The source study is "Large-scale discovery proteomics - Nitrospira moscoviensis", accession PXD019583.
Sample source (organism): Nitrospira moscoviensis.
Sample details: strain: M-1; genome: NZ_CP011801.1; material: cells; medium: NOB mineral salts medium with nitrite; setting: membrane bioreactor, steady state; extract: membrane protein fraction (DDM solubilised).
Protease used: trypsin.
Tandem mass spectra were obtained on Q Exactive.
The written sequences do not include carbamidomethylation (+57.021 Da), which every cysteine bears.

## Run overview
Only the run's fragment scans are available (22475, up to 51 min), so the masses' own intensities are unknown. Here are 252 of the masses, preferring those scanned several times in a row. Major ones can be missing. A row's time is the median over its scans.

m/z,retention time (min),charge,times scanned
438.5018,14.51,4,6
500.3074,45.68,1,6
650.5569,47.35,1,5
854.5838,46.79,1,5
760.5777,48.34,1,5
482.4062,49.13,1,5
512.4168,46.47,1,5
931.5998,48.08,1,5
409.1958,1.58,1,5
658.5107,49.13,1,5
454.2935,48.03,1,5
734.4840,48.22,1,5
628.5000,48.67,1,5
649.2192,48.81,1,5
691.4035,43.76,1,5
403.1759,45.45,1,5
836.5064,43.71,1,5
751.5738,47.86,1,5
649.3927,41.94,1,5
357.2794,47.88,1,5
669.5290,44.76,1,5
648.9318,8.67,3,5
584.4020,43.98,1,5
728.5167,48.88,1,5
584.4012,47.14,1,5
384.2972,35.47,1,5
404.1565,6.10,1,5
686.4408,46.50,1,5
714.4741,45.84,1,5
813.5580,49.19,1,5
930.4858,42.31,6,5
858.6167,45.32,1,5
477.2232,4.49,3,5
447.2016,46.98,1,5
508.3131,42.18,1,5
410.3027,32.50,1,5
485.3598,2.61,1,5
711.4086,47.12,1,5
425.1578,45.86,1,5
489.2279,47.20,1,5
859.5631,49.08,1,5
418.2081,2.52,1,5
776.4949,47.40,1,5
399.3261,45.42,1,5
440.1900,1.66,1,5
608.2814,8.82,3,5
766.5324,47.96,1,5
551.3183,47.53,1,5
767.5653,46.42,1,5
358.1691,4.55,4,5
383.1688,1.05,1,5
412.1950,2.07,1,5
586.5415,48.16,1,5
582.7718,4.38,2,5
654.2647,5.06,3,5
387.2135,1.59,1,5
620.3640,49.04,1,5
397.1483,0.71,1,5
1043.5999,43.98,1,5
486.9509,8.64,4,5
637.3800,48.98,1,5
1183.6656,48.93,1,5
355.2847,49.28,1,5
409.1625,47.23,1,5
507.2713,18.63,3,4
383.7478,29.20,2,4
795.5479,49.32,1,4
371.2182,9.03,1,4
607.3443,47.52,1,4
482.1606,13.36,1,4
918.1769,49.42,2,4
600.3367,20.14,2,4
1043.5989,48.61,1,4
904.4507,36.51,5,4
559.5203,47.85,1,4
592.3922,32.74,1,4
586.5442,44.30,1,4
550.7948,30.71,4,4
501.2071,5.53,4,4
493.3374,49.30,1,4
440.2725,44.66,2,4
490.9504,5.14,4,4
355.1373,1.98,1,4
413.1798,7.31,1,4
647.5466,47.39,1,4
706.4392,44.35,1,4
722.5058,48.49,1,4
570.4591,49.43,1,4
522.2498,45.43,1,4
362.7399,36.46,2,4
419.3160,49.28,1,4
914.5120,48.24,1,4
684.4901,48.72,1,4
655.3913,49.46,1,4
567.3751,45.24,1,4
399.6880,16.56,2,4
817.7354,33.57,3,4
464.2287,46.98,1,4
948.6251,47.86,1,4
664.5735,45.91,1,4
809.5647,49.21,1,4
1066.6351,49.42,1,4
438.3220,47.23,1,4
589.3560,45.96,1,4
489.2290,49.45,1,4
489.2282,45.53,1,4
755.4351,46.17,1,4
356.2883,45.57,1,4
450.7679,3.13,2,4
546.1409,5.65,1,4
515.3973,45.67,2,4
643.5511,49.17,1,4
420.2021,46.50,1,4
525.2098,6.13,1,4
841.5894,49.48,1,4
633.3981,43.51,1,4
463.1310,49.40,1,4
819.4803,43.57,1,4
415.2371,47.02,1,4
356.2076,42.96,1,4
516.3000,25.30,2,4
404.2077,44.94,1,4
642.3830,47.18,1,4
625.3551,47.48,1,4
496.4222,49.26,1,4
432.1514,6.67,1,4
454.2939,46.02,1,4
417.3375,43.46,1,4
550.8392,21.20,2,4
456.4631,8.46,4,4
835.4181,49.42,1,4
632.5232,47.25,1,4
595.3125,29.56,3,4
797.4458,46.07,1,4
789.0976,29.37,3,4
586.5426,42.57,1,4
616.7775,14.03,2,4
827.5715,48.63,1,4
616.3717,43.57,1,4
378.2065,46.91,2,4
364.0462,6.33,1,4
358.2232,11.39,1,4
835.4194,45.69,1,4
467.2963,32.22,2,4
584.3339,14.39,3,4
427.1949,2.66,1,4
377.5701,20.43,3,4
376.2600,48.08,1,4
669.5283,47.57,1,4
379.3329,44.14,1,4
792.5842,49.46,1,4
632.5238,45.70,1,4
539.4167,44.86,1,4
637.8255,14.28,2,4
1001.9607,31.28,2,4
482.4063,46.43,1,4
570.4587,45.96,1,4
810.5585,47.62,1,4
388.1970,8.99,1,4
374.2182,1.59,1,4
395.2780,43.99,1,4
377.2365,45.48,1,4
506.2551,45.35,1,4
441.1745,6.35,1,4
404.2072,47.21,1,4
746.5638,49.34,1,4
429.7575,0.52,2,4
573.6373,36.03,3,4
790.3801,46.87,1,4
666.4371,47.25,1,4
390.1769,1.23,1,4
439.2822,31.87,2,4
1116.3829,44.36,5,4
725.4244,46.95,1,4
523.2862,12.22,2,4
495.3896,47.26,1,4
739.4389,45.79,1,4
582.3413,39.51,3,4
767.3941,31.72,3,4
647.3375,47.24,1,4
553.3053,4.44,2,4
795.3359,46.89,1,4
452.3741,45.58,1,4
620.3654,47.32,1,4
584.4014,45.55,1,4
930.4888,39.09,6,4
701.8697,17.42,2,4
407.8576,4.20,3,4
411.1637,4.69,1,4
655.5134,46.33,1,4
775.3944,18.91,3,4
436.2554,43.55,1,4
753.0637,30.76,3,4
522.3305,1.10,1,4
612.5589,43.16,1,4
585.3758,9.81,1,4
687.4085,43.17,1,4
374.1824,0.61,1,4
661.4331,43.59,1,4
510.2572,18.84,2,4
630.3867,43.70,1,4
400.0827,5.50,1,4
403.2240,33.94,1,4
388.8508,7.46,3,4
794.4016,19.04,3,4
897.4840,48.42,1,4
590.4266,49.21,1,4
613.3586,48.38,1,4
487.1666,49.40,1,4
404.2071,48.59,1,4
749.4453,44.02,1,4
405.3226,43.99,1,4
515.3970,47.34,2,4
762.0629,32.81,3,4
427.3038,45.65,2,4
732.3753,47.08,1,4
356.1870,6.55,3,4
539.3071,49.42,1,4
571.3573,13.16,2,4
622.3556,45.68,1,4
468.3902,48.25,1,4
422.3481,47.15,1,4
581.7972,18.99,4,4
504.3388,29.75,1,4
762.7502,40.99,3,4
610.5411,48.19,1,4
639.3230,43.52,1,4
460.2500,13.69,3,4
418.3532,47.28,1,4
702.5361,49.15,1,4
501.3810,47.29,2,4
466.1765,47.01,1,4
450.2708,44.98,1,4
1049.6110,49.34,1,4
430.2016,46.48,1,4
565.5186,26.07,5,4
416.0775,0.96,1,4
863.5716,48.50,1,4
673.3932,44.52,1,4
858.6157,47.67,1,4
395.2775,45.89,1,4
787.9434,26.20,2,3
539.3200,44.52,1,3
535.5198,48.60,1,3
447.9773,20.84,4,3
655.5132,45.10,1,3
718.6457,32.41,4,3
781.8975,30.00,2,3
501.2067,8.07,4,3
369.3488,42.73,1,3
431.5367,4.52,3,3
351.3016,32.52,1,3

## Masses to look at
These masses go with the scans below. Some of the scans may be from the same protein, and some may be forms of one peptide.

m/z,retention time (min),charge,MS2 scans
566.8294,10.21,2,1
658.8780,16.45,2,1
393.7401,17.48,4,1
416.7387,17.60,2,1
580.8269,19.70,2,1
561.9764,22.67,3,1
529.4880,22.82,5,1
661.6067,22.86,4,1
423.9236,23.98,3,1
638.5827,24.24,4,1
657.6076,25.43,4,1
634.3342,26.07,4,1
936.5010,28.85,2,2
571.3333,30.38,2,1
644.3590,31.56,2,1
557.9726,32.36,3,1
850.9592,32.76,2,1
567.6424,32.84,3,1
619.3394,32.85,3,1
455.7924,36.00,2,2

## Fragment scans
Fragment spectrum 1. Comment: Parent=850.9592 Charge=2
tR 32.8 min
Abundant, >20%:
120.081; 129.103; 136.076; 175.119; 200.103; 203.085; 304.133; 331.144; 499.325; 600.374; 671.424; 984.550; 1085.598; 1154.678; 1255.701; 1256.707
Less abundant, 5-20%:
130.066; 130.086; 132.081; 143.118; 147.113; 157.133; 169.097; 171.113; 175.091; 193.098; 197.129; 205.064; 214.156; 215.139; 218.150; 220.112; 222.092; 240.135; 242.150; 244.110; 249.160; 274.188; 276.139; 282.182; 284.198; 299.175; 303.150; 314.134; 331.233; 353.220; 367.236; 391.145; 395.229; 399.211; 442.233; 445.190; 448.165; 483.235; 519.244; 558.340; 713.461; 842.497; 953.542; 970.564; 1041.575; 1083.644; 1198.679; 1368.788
Matches:
1) GWM[+15.9949]GVAIQEITPALAK - near certain
From: Putative periplasmic serine endoprotease DegP-like (htrA, A0A0K2GGK4)
Marked peaks: 129.10 is y1-H2O+; 130.09 is y1-NH3+; 147.11 is y1+; 218.15 is y2+; 244.11 is b2+; 282.18 is internal PAL; 284.20 is internal VAI; 304.13 is internal M[+15.9949]GV; 331.23 is y3+; 353.22 is internal PALA; 391.15 is b3+; 442.23 is internal AIQE; 448.17 is b4+; 483.24 is b5-CH4SO+; 499.33 is y5+; 600.37 is y6+; 713.46 is y7+; 842.50 is y8+; 953.54 is y9-NH3+; 970.56 is y9+; 1083.64 is y10+; 1154.68 is y11+

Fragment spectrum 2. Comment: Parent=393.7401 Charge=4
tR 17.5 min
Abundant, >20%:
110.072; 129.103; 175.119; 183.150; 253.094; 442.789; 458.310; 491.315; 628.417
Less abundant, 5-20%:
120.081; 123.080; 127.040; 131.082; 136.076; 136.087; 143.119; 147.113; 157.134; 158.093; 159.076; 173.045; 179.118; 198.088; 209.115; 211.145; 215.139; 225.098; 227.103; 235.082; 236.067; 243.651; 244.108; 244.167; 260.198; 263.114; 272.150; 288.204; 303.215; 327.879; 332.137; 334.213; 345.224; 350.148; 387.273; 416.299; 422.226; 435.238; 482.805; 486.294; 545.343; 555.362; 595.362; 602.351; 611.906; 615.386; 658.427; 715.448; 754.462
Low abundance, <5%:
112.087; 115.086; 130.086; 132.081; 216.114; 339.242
Matches:
1) DHPLKPLRVEVLR - near certain
From: Zinc metalloprotease (ecfE, A0A0K2GA62)
Marked peaks: 110.07 is Imm-H; 112.09 is Imm-R-NH3; 158.09 is y1-NH3+; 175.12 is y1+; 183.15 is internal PL-CO; 211.15 is internal PL; 225.10 is a2+; 235.08 is b2-H2O+; 253.09 is b2+; 288.20 is y2+; 327.88 is y8+++; 332.14 is b3-H2O+; 339.24 is internal PLK; 350.15 is b3+; 387.27 is y3+; 442.79 is y7++; 482.81 is y8-NH3++; 491.32 is y8++; 555.36 is y9++; 595.36 is internal PLRVE; 611.91 is y10++; 615.39 is y5+; 754.46 is y6-NH3+

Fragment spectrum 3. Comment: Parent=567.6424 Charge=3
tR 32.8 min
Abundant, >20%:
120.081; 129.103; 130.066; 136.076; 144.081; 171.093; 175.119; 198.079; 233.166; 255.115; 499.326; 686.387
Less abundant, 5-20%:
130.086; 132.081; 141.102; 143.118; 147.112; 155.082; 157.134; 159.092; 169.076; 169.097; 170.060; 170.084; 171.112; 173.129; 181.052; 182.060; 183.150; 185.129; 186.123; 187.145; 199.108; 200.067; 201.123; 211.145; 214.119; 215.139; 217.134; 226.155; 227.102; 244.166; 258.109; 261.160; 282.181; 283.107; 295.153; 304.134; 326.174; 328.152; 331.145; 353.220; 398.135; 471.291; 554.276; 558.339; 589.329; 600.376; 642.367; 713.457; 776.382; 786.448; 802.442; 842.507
The same neutral mass as scan 1, in a different charge state and at about the same time. Shared peaks include that scan's y1+, y5+, y6+, y7+ and y8+.
Matches:
1) GWM[+15.9949]GVAIQEITPALAK - very likely
From: Putative periplasmic serine endoprotease DegP-like (htrA, A0A0K2GGK4)
Marked peaks: 129.10 is y1-H2O+; 130.09 is y1-NH3+; 147.11 is y1+; 159.09 is Imm-W; 201.12 is y2-NH3+; 499.33 is y5+; 554.28 is b6-CH4SO+; 600.38 is y6+; 713.46 is y7+; 842.51 is y8+

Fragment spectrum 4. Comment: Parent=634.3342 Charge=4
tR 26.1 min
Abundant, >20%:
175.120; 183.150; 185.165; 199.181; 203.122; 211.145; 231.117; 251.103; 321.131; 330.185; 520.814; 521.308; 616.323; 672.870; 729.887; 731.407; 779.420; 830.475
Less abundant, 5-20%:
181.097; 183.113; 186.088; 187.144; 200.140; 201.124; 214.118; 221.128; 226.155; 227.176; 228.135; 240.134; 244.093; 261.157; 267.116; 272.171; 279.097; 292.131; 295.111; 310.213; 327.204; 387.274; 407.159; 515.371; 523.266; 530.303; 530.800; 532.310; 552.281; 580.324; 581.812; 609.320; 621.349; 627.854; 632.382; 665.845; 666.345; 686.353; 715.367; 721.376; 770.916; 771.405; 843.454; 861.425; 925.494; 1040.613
Matches:
1) VMVINEYQVNLGDESGRDLVRK - very likely
From: Putative Fe(2+)-trafficking protein YggX (NITMOv2_1765, A0A0K2GB59)
Marked peaks: 203.12 is a2+; 231.12 is b2+; 327.20 is internal VIN; 330.19 is b3+; 407.16 is internal NEY; 515.37 is y4+; 530.30 is y9++; 530.80 is y9++ 13C; 616.32 is y11++; 672.87 is y12++; 686.35 is b6+; 721.38 is y13-NH3++; 729.89 is y13++; 770.92 is y14-NH3++; 779.42 is y14++; 843.45 is y15++

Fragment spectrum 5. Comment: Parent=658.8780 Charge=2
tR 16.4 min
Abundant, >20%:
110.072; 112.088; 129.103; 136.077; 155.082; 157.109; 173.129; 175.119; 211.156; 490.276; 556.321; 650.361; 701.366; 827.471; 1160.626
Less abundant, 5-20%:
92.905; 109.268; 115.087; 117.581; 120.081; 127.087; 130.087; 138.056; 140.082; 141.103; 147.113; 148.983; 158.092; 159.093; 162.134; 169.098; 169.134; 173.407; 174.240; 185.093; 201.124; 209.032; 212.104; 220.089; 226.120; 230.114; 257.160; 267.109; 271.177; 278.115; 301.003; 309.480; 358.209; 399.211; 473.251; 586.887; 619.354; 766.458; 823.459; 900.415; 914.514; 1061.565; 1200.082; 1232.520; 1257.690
Matches:
1) RVFSPNLQTVR - near certain
From: Large ribosomal subunit protein bL28 (rpmB, A0A0K2GBJ7)
Marked peaks: 112.09 is Imm-R-NH3; 120.08 is Imm-F; 157.11 is y1-H2O+; 158.09 is y1-NH3+; 175.12 is y1+; 257.16 is y2-NH3+; 358.21 is y3-NH3+; 399.21 is b7-NH3++; 473.25 is b4-NH3+; 490.28 is b4+; 650.36 is prec-NH3++; 701.37 is b6+; 827.47 is y7+; 914.51 is y8+; 1061.57 is y9+; 1160.63 is y10+

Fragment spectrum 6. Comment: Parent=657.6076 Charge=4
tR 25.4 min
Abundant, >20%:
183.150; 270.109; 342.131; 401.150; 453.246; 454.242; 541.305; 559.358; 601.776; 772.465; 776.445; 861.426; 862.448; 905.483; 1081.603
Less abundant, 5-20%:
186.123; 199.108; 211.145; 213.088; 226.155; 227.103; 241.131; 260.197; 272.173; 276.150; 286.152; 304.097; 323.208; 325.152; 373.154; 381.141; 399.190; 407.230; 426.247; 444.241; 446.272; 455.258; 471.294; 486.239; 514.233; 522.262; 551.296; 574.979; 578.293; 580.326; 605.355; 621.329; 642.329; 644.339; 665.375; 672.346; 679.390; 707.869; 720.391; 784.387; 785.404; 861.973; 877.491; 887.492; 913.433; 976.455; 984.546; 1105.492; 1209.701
Matches:
1) REPAPPKEPGDMIKPPDNVLASLR - near certain
From: Putative periplasmic serine endoprotease DegP-like (htrA, A0A0K2GGK4)
Marked peaks: 199.11 is internal EP-CO; 213.09 is internal PD; 226.16 is internal PK; 227.10 is internal EP; 270.11 is internal PGD; 276.15 is b5++; 286.15 is b2+; 304.10 is internal GDM; 323.21 is internal PPK; 401.15 is internal PGDM; 426.25 is a4+; 444.24 is b8-H2O++; 446.27 is y4+; 453.25 is b8++; 454.24 is b4+; 514.23 is internal PGDMI; 541.31 is y10++; 551.30 is b5+; 559.36 is y5+; 574.98 is y16+++; 605.36 is y11++; 642.33 is internal PGDMIK; 772.47 is y7+; 776.45 is b7+; 861.97 is y16++; 862.45 is b16-NH3++; 877.49 is a8+; 887.49 is y8+; 905.48 is b8+; 984.55 is y9+; 1081.60 is y10+; 1209.70 is y11+

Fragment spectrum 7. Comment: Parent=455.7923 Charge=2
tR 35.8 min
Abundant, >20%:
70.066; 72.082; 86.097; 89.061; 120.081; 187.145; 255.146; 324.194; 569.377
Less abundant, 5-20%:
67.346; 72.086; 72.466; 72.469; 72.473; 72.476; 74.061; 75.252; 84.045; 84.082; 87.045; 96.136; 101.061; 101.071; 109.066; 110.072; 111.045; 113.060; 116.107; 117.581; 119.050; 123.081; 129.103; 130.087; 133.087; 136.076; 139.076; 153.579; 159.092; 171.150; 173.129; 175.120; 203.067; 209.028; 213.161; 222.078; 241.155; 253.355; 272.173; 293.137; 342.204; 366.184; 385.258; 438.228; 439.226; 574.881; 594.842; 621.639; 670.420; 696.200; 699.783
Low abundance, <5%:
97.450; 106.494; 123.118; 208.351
Matches:
1) DILALLPR - near certain
From: Sigma54 dependent transcriptional regulator (NITMOv2_4035, A0A0K2GHV0)
Marked peaks: 70.07 is Imm-P; 86.10 is Imm-L/I; 175.12 is y1+; 255.15 is y2-NH3+; 272.17 is y2+; 324.19 is b3-H2O+; 342.20 is b3+; 385.26 is y3+; 569.38 is y5+

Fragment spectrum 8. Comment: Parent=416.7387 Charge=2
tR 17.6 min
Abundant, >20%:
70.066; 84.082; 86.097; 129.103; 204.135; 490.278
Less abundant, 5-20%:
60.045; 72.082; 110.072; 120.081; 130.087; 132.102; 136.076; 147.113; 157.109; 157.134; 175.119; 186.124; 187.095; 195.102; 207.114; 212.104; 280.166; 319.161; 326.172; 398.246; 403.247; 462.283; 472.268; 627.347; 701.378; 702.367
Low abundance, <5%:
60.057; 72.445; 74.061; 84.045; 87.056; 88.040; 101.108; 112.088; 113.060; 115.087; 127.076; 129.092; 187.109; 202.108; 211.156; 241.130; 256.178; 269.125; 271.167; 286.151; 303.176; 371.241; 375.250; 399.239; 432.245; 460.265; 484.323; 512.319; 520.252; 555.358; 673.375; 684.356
Matches:
1) RVFSPNL - likely
From: Large ribosomal subunit protein bL28 (rpmB, A0A0K2GBJ7), if the peptide is right
Marked peaks: 60.05 is Imm-S; 70.07 is Imm-P; 72.08 is Imm-V; 86.10 is Imm-L/I; 87.06 is Imm-N; 112.09 is Imm-R-NH3; 120.08 is Imm-F; 132.10 is y1+; 212.10 is internal PN; 256.18 is b2+; 326.17 is y3-NH3+; 375.25 is a3+; 403.25 is b3+; 462.28 is a4+; 472.27 is b4-H2O+; 490.28 is b4+; 673.38 is a6+; 701.38 is b6+

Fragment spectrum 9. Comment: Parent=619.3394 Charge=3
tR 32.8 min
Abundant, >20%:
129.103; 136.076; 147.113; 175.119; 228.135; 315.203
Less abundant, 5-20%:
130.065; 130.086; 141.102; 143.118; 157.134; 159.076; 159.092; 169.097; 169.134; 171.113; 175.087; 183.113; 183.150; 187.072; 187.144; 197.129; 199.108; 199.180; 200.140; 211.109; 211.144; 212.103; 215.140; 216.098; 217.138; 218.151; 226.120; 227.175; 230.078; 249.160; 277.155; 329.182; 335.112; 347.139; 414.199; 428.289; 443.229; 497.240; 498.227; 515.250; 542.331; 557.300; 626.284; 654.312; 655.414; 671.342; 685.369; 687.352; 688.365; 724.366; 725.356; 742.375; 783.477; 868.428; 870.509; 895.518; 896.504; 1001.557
Matches:
1) VQTLDNALMSQLNIPAK - near certain
From: Putative periplasmic serine endoprotease DegP-like (htrA, A0A0K2GGK4)
Marked peaks: 129.10 is y1-H2O+; 130.09 is y1-NH3+; 141.10 is internal PA-CO; 147.11 is y1+; 169.10 is internal PA; 183.15 is internal IP-CO; 187.14 is internal TL-CO; 197.13 is internal TL-H2O; 200.14 is a2+; 211.11 is b2-NH3+; 211.14 is internal IP; 215.14 is internal TL; 216.10 is internal SQ; 218.15 is y2+; 228.14 is b2+; 230.08 is internal DN; 315.20 is y3+; 329.18 is b3+; 347.14 is internal MSQ; 414.20 is internal LDNA; 428.29 is y4+; 443.23 is internal SQLN; 542.33 is y5+; 557.30 is b5+; 654.31 is b6-NH3+; 655.41 is y6+; 671.34 is b6+; 724.37 is b7-H2O+; 725.36 is b7-NH3+; 742.38 is b7+; 783.48 is y7+; 870.51 is y8+; 1001.56 is y9+

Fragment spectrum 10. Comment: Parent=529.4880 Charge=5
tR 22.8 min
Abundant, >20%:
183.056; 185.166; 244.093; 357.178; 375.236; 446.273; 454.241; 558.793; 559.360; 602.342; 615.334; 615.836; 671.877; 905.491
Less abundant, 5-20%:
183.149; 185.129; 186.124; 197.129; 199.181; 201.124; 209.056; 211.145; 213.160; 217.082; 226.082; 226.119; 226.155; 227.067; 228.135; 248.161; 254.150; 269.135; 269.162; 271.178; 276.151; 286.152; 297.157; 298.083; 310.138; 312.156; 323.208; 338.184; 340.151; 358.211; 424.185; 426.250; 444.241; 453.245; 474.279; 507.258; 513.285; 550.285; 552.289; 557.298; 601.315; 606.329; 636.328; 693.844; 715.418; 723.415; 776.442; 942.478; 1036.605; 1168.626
Against scan 6, the neutral mass is about 16.00 Da heavier. The peaks in common include scan 6's b2+, b4+, b5++, b7+, b8+, b8++, y4+ and y5+.
Matches:
1) REPAPPKEPGDM[+15.9949]IKPPDNVLASLR - very likely
From: Putative periplasmic serine endoprotease DegP-like (htrA, A0A0K2GGK4)
Marked peaks: 271.18 is y2-NH3+; 276.15 is b5++; 286.15 is b2+; 310.14 is internal PPD; 323.21 is internal PPK; 358.21 is y3-NH3+; 375.24 is y3+; 424.19 is internal PPDN; 426.25 is a4+; 444.24 is b8-H2O++; 446.27 is y4+; 453.25 is b8++; 454.24 is b4+; 559.36 is y5+; 606.33 is internal PPKEPG; 776.44 is b7+; 905.49 is b8+

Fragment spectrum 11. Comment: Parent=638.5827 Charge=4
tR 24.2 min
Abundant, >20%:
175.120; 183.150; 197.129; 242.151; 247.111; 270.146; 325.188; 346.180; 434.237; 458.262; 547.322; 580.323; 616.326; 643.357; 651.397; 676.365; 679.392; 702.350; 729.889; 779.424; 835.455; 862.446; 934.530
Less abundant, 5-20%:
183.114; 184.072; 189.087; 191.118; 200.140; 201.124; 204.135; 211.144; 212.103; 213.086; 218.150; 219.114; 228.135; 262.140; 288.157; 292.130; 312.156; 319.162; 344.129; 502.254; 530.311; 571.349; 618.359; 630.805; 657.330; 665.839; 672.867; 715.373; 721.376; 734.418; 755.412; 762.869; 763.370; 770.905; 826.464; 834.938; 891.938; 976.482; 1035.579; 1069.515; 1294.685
Matches:
1) VM[+15.9949]VINEYQVNLGDESGRDLVRK selected as M+1 - very likely
From: Putative Fe(2+)-trafficking protein YggX (NITMOv2_1765, A0A0K2GB59)
Marked peaks: 183.11 is b2-CH4SO+; 219.11 is a2+; 247.11 is b2+; 346.18 is b3+; 616.33 is y11++; 672.87 is y12++; 702.35 is b6+; 721.38 is y13-NH3++; 729.89 is y13++; 770.91 is y14-NH3++; 779.42 is y14++; 834.94 is y15-NH3++

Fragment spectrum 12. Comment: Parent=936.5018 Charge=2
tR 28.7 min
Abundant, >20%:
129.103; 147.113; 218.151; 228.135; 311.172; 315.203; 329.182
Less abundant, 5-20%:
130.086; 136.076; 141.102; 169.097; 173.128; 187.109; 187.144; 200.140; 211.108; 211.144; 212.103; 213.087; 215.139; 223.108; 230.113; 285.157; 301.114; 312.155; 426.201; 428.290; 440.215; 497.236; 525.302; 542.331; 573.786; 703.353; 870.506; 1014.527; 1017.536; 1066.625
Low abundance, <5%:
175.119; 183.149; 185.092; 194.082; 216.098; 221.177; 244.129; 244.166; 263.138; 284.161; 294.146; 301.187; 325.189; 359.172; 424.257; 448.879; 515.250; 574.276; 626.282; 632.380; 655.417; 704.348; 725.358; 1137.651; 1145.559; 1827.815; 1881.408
Relative to scan 9, this peptide measures about 15.99 Da heavier. Recurring here: that scan's b3+, y1+, y2+, y3+, y4+, y5+, y6+ and y8+. Moved by the same mass: that scan's y9+ to 1017.54.
Matches:
1) VQTLDNALM[+15.9949]SQLNIPAK - near certain
From: Putative periplasmic serine endoprotease DegP-like (htrA, A0A0K2GGK4)
Marked peaks: 129.10 is y1-H2O+; 130.09 is y1-NH3+; 141.10 is internal PA-CO; 147.11 is y1+; 169.10 is internal PA; 183.15 is internal IP-CO; 187.14 is internal TL-CO; 200.14 is a2+; 211.11 is b2-NH3+; 211.14 is internal IP; 212.10 is internal QT-H2O; 215.14 is internal TL; 216.10 is internal SQ; 218.15 is y2+; 228.14 is b2+; 230.11 is internal QT; 301.11 is internal DNA; 301.19 is a3+; 311.17 is b3-H2O+; 312.16 is b3-NH3+; 315.20 is y3+; 325.19 is internal NIP; 329.18 is b3+; 424.26 is b4-H2O+; 428.29 is y4+; 525.30 is y5-NH3+; 542.33 is y5+; 655.42 is y6+; 870.51 is y8+; 1017.54 is y9+; 1066.63 is y10-CH4SO+

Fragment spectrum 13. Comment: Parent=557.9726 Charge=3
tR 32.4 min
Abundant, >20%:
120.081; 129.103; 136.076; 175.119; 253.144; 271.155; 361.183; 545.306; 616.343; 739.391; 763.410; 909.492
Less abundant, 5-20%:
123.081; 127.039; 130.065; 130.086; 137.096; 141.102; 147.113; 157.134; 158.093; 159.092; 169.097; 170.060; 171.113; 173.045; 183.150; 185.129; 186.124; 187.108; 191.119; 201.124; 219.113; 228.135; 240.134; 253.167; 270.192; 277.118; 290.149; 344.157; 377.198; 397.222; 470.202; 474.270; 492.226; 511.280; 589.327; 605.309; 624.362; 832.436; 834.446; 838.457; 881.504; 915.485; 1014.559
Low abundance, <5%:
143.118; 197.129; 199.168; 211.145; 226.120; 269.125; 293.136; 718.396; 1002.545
Matches:
1) LRPAWDVAFAAIGER - near certain
From: Precorrin-2 C(20)-methyltransferase (cobI, A0A0K2GAM2)
Marked peaks: 120.08 is Imm-F; 141.10 is internal PA-CO; 143.12 is internal VA-CO; 157.13 is internal AI-CO; 158.09 is y1-NH3+; 159.09 is Imm-W; 169.10 is internal PA; 171.11 is internal VA; 175.12 is y1+; 185.13 is internal AI; 191.12 is internal AF-CO; 219.11 is internal AF; 253.17 is b2-NH3+; 270.19 is b2+; 290.15 is internal AFA; 344.16 is y3-NH3+; 361.18 is y3+; 470.20 is internal PAWD; 474.27 is y4+; 511.28 is internal RPAW; 545.31 is y5+; 616.34 is y6+; 624.36 is b5+; 739.39 is b6+; 763.41 is y7+; 834.45 is y8+; 838.46 is b7+; 881.50 is a8+; 909.49 is b8+

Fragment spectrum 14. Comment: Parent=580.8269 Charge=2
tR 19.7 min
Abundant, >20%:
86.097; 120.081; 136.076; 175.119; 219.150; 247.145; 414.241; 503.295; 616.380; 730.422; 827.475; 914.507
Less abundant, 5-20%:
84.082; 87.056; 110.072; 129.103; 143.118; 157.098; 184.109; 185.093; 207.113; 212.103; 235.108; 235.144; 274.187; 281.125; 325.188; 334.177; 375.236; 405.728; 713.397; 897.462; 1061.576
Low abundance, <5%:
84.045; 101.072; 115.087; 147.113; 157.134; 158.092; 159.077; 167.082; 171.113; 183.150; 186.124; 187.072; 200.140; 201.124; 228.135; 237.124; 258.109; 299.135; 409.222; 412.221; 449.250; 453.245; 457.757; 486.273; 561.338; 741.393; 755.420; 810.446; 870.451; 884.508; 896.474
Compared with scan 5, this peptide measures about 156.10 Da lighter. Shared peaks include scan 5's y1+, y7+, y8+ and y9+. Shifted by that mass: that scan's b4+ to 334.18 (b3+ here).
Matches:
1) VFSPNLQTVR - near certain
From: Large ribosomal subunit protein bL28 (rpmB, A0A0K2GBJ7)
Marked peaks: 84.05 is Imm-Q-NH3; 86.10 is Imm-L/I; 87.06 is Imm-N; 101.07 is Imm-Q; 120.08 is Imm-F; 157.10 is internal SP-CO; 158.09 is y1-NH3+; 167.08 is internal SP-H2O; 175.12 is y1+; 184.11 is internal PN-CO; 185.09 is internal SP; 200.14 is internal NL-CO; 201.12 is internal TV; 207.11 is internal FS-CO; 212.10 is internal PN; 219.15 is a2+; 228.14 is internal NL; 235.11 is internal FS; 247.15 is b2+; 274.19 is y2+; 281.13 is internal SPN-H2O; 299.14 is internal SPN; 325.19 is internal PNL; 334.18 is b3+; 375.24 is y3+; 405.73 is y7-NH3++; 412.22 is internal SPNL; 414.24 is y7++; 453.25 is internal PNLQ; 457.76 is y8++; 486.27 is y4-NH3+; 503.30 is y4+; 616.38 is y5+; 713.40 is y6-NH3+; 730.42 is y6+; 810.45 is y7-NH3+; 827.48 is y7+; 914.51 is y8+; 1061.58 is y9+

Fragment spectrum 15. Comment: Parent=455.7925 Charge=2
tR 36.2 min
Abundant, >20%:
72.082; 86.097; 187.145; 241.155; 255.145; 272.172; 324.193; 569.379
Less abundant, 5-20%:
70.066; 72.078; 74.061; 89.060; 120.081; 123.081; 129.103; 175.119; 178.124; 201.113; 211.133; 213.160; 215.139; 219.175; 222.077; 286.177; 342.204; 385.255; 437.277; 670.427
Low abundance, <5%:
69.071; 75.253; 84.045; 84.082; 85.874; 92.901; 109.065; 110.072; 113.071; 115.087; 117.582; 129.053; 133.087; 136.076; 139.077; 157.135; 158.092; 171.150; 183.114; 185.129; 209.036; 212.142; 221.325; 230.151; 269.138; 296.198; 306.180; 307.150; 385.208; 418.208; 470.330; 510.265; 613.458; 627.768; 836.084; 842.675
The same precursor as scan 7 and at about the same time. Shared peaks include that scan's b3+, y1+, y2+, y3+ and y5+.
Matches:
1) DILALLPR - very likely
From: Sigma54 dependent transcriptional regulator (NITMOv2_4035, A0A0K2GHV0)
Marked peaks: 70.07 is Imm-P; 86.10 is Imm-L/I; 158.09 is y1-NH3+; 175.12 is y1+; 255.15 is y2-NH3+; 272.17 is y2+; 324.19 is b3-H2O+; 342.20 is b3+; 385.26 is y3+; 569.38 is y5+

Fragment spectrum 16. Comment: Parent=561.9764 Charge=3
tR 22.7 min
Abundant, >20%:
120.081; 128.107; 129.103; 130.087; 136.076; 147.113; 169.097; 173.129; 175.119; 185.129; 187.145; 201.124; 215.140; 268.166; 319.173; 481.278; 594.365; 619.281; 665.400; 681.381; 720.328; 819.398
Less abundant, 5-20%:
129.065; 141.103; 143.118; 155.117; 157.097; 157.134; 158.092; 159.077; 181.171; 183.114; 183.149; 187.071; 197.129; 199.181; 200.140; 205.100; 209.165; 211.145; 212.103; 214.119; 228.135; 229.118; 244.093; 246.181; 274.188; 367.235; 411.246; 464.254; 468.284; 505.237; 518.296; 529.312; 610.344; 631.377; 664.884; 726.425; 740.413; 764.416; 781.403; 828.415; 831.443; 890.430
Matches:
1) VTPAVVNIAVTGGGEGSR - near certain
From: Putative periplasmic serine endoprotease DegP-like (htrA, A0A0K2GGK4)
Marked peaks: 158.09 is y1-NH3+; 173.13 is a2+; 175.12 is y1+; 183.11 is b2-H2O+; 201.12 is b2+; 244.09 is internal GGE; 268.17 is internal PAV; 319.17 is y3+; 367.24 is internal PAVV; 468.28 is b5+; 481.28 is internal PAVVN; 505.24 is y5+; 594.37 is internal PAVVNI; 619.28 is y7+; 720.33 is y8+; 819.40 is y9+; 890.43 is y10+
Likely interfering peptide: TLLDANDLM[+15.9949]AQAHVR (3+), giving 215.14 is b2+; 274.19 is y2+; 411.25 is y3+; 610.34 is y5+; 681.38 is y6+; 828.42 is y7+

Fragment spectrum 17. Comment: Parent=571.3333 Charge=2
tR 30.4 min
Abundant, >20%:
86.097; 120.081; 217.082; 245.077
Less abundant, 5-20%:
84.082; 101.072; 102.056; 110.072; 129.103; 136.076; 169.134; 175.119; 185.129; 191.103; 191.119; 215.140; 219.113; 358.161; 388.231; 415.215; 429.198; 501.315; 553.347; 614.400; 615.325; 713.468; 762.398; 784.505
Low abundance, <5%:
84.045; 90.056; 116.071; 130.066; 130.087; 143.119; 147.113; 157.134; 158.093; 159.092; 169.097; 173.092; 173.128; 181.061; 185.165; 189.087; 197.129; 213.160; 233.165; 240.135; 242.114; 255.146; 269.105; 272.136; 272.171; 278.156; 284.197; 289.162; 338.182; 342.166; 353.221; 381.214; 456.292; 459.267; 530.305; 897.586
Matches:
1) DELAVLLVNR - near certain
From: Putative periplasmic serine endoprotease DegP-like (htrA, A0A0K2GGK4)
Marked peaks: 84.05 is Imm-E-H2O; 86.10 is Imm-L/I; 102.06 is Imm-E; 157.13 is internal LA-CO; 158.09 is y1-NH3+; 175.12 is y1+; 185.13 is internal LA; 185.17 is internal VL-CO; 213.16 is internal VL; 217.08 is a2+; 245.08 is b2+; 272.14 is y2-NH3+; 284.20 is internal LAV; 289.16 is y2+; 358.16 is b3+; 388.23 is y3+; 429.20 is b4+; 501.32 is y4+; 614.40 is y5+; 713.47 is y6+; 784.51 is y7+; 897.59 is y8+

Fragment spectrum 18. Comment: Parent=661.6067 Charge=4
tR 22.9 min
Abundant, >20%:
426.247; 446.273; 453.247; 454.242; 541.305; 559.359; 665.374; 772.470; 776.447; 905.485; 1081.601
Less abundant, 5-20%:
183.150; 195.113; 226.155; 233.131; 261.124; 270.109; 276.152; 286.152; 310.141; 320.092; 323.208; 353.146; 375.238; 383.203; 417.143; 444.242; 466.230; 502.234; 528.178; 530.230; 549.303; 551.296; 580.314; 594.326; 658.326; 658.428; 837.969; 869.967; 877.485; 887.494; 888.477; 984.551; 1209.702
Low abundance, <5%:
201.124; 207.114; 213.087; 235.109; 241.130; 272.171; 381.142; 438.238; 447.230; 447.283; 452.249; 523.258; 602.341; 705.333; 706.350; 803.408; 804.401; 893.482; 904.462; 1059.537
Same neutral mass as scan 10, at another charge and at about the same time. Shared peaks include scan 10's b4+, b5++, b7+, b8+, b8++, y3+, y4+ and y5+.
Matches:
1) REPAPPKEPGDM[+15.9949]IKPPDNVLASLR - near certain
From: Putative periplasmic serine endoprotease DegP-like (htrA, A0A0K2GGK4)
Marked peaks: 195.11 is internal PP; 201.12 is internal SL; 213.09 is internal PD; 226.16 is internal PK; 270.11 is internal PGD; 276.15 is b5++; 286.15 is b2+; 310.14 is internal PPD; 320.09 is internal GDM[+15.9949]; 323.21 is internal PPK; 375.24 is y3+; 383.20 is b3+; 417.14 is internal PGDM[+15.9949]; 426.25 is a4+; 438.24 is internal KPPD; 444.24 is b8-H2O++; 446.27 is y4+; 452.25 is internal PPKE; 453.25 is b8++; 454.24 is b4+; 530.23 is internal PGDM[+15.9949]I; 541.31 is y10++; 549.30 is internal PPKEP; 551.30 is b5+; 559.36 is y5+; 580.31 is y16+++; 658.33 is internal PGDM[+15.9949]IK; 658.43 is y6+; 772.47 is y7+; 776.45 is b7+; 837.97 is y16-CH4SO++; 869.97 is y16++; 887.49 is y8+; 905.49 is b8+; 984.55 is y9+; 1081.60 is y10+; 1209.70 is y11+

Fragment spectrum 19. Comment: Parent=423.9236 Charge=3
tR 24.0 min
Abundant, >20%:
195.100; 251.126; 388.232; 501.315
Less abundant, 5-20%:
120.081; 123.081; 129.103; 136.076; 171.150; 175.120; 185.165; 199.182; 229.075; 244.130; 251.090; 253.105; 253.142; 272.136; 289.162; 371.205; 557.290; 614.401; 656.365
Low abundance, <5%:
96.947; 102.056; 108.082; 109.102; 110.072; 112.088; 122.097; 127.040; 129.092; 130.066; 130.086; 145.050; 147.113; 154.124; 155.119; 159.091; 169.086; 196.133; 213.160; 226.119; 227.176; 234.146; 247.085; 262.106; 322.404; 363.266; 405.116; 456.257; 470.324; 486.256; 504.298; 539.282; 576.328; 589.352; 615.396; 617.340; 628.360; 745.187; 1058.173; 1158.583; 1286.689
Relative to scan 17, the neutral mass is about 128.10 Da heavier. Shared peaks include scan 17's y1+, y2+, y3+, y4+ and y5+. Shifted by that mass: that scan's b3+ to 486.26 (b4+ here), b4+ to 557.29 (b5+ here).
Matches:
1) KDELAVLLVNR - near certain
From: Putative periplasmic serine endoprotease DegP-like (htrA, A0A0K2GGK4)
Marked peaks: 102.06 is Imm-E; 112.09 is Imm-R-NH3; 175.12 is y1+; 226.12 is b2-H2O+; 244.13 is b2+; 272.14 is y2-NH3+; 289.16 is y2+; 371.21 is y3-NH3+; 388.23 is y3+; 486.26 is b4+; 501.32 is y4+; 539.28 is b5-H2O+; 557.29 is b5+; 614.40 is y5+; 656.37 is b6+

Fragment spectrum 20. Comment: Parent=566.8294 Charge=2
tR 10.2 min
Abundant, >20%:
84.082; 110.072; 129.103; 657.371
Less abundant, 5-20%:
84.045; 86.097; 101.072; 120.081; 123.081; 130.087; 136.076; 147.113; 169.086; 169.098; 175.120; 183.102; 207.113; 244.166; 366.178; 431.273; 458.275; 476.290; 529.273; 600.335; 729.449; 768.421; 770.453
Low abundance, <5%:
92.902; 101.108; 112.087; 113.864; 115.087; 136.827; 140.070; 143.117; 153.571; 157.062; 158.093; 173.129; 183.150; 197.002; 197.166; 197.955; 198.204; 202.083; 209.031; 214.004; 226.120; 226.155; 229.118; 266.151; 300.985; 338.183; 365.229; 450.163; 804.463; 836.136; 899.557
Matches:
1) SFKLPEQRK - very likely
From: Putative periplasmic serine endoprotease DegP-like (htrA, A0A0K2GGK4)
Marked peaks: 84.05 is Imm-E-H2O; 84.08 is Imm-K-NH3; 86.10 is Imm-L/I; 101.07 is Imm-Q; 101.11 is Imm-K; 112.09 is Imm-R-NH3; 120.08 is Imm-F; 129.10 is y1-H2O+; 130.09 is y1-NH3+; 147.11 is y1+; 207.11 is a2+; 431.27 is y3+; 458.28 is b4-H2O+; 476.29 is b4+; 657.37 is y5+; 770.45 is y6+

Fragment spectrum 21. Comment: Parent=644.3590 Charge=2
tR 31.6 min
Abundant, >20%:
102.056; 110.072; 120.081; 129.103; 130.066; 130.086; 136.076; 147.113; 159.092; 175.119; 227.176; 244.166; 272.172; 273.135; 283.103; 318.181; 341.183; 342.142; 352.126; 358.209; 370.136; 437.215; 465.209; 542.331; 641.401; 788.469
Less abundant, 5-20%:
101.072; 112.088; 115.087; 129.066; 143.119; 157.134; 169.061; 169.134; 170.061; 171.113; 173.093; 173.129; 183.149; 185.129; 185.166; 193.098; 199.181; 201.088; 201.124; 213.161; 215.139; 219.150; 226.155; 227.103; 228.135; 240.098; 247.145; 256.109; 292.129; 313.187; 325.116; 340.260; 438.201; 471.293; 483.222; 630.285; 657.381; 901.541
Matches:
1) QGNSLFVAINPK - near certain
From: Putative periplasmic serine endoprotease DegP-like (htrA, A0A0K2GGK4)
Marked peaks: 101.07 is a1+; 120.08 is Imm-F; 129.10 is y1-H2O+; 130.09 is y1-NH3+; 147.11 is y1+; 169.06 is b2-NH3+; 226.16 is y2-H2O+; 244.17 is y2+; 283.10 is b3-NH3+; 318.18 is internal FVA; 341.18 is y3-NH3+; 358.21 is y3+; 370.14 is b4-NH3+; 471.29 is y4+; 483.22 is b5-NH3+; 542.33 is y5+; 630.29 is b6-NH3+; 641.40 is y6+; 788.47 is y7+

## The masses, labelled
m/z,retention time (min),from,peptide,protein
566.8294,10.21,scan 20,SFKLPEQRK,htrA
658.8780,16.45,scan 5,RVFSPNLQTVR,rpmB
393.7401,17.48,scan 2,DHPLKPLRVEVLR,ecfE
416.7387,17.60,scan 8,RVFSPNL (uncertain),"rpmB, if the peptide is right"
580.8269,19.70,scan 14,VFSPNLQTVR,rpmB
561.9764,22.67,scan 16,VTPAVVNIAVTGGGEGSR,htrA
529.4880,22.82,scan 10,REPAPPKEPGDM[+15.9949]IKPPDNVLASLR,htrA
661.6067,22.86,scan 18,REPAPPKEPGDM[+15.9949]IKPPDNVLASLR,htrA
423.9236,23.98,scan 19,KDELAVLLVNR,htrA
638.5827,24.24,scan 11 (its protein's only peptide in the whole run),VM[+15.9949]VINEYQVNLGDESGRDLVRK selected as M+1,Putative Fe(2+)-trafficking protein YggX (A0A0K2GB59) (rests on one peptide)
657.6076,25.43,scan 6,REPAPPKEPGDMIKPPDNVLASLR,htrA
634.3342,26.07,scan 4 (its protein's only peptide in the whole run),VMVINEYQVNLGDESGRDLVRK,Putative Fe(2+)-trafficking protein YggX (A0A0K2GB59) (rests on one peptide)
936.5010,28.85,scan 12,VQTLDNALM[+15.9949]SQLNIPAK,htrA
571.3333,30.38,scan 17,DELAVLLVNR,htrA
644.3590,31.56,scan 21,QGNSLFVAINPK,htrA
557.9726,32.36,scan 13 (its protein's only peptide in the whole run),LRPAWDVAFAAIGER,cobI (rests on one peptide)
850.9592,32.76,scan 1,GWM[+15.9949]GVAIQEITPALAK,htrA
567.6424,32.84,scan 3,GWM[+15.9949]GVAIQEITPALAK,htrA
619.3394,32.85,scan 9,VQTLDNALMSQLNIPAK,htrA
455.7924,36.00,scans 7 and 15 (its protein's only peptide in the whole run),DILALLPR,Sigma54 dependent transcriptional regulator (A0A0K2GHV0) (rests on one peptide)

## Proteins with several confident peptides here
- Scans 1, 3, 6, 9, 10, 12, 16, 17, 18, 19, 20 and 21: 8 peptides of Putative periplasmic serine endoprotease DegP-like (htrA, A0A0K2GGK4). These scans cover residues 52-69, 289-313, 393-433 and 482-504 of its 504 residues.
- Scans 5 and 14: 2 peptides of Large ribosomal subunit protein bL28 (rpmB, A0A0K2GBJ7). These scans cover residues 27-37 of its 63 residues. Scan 8 may belong here too.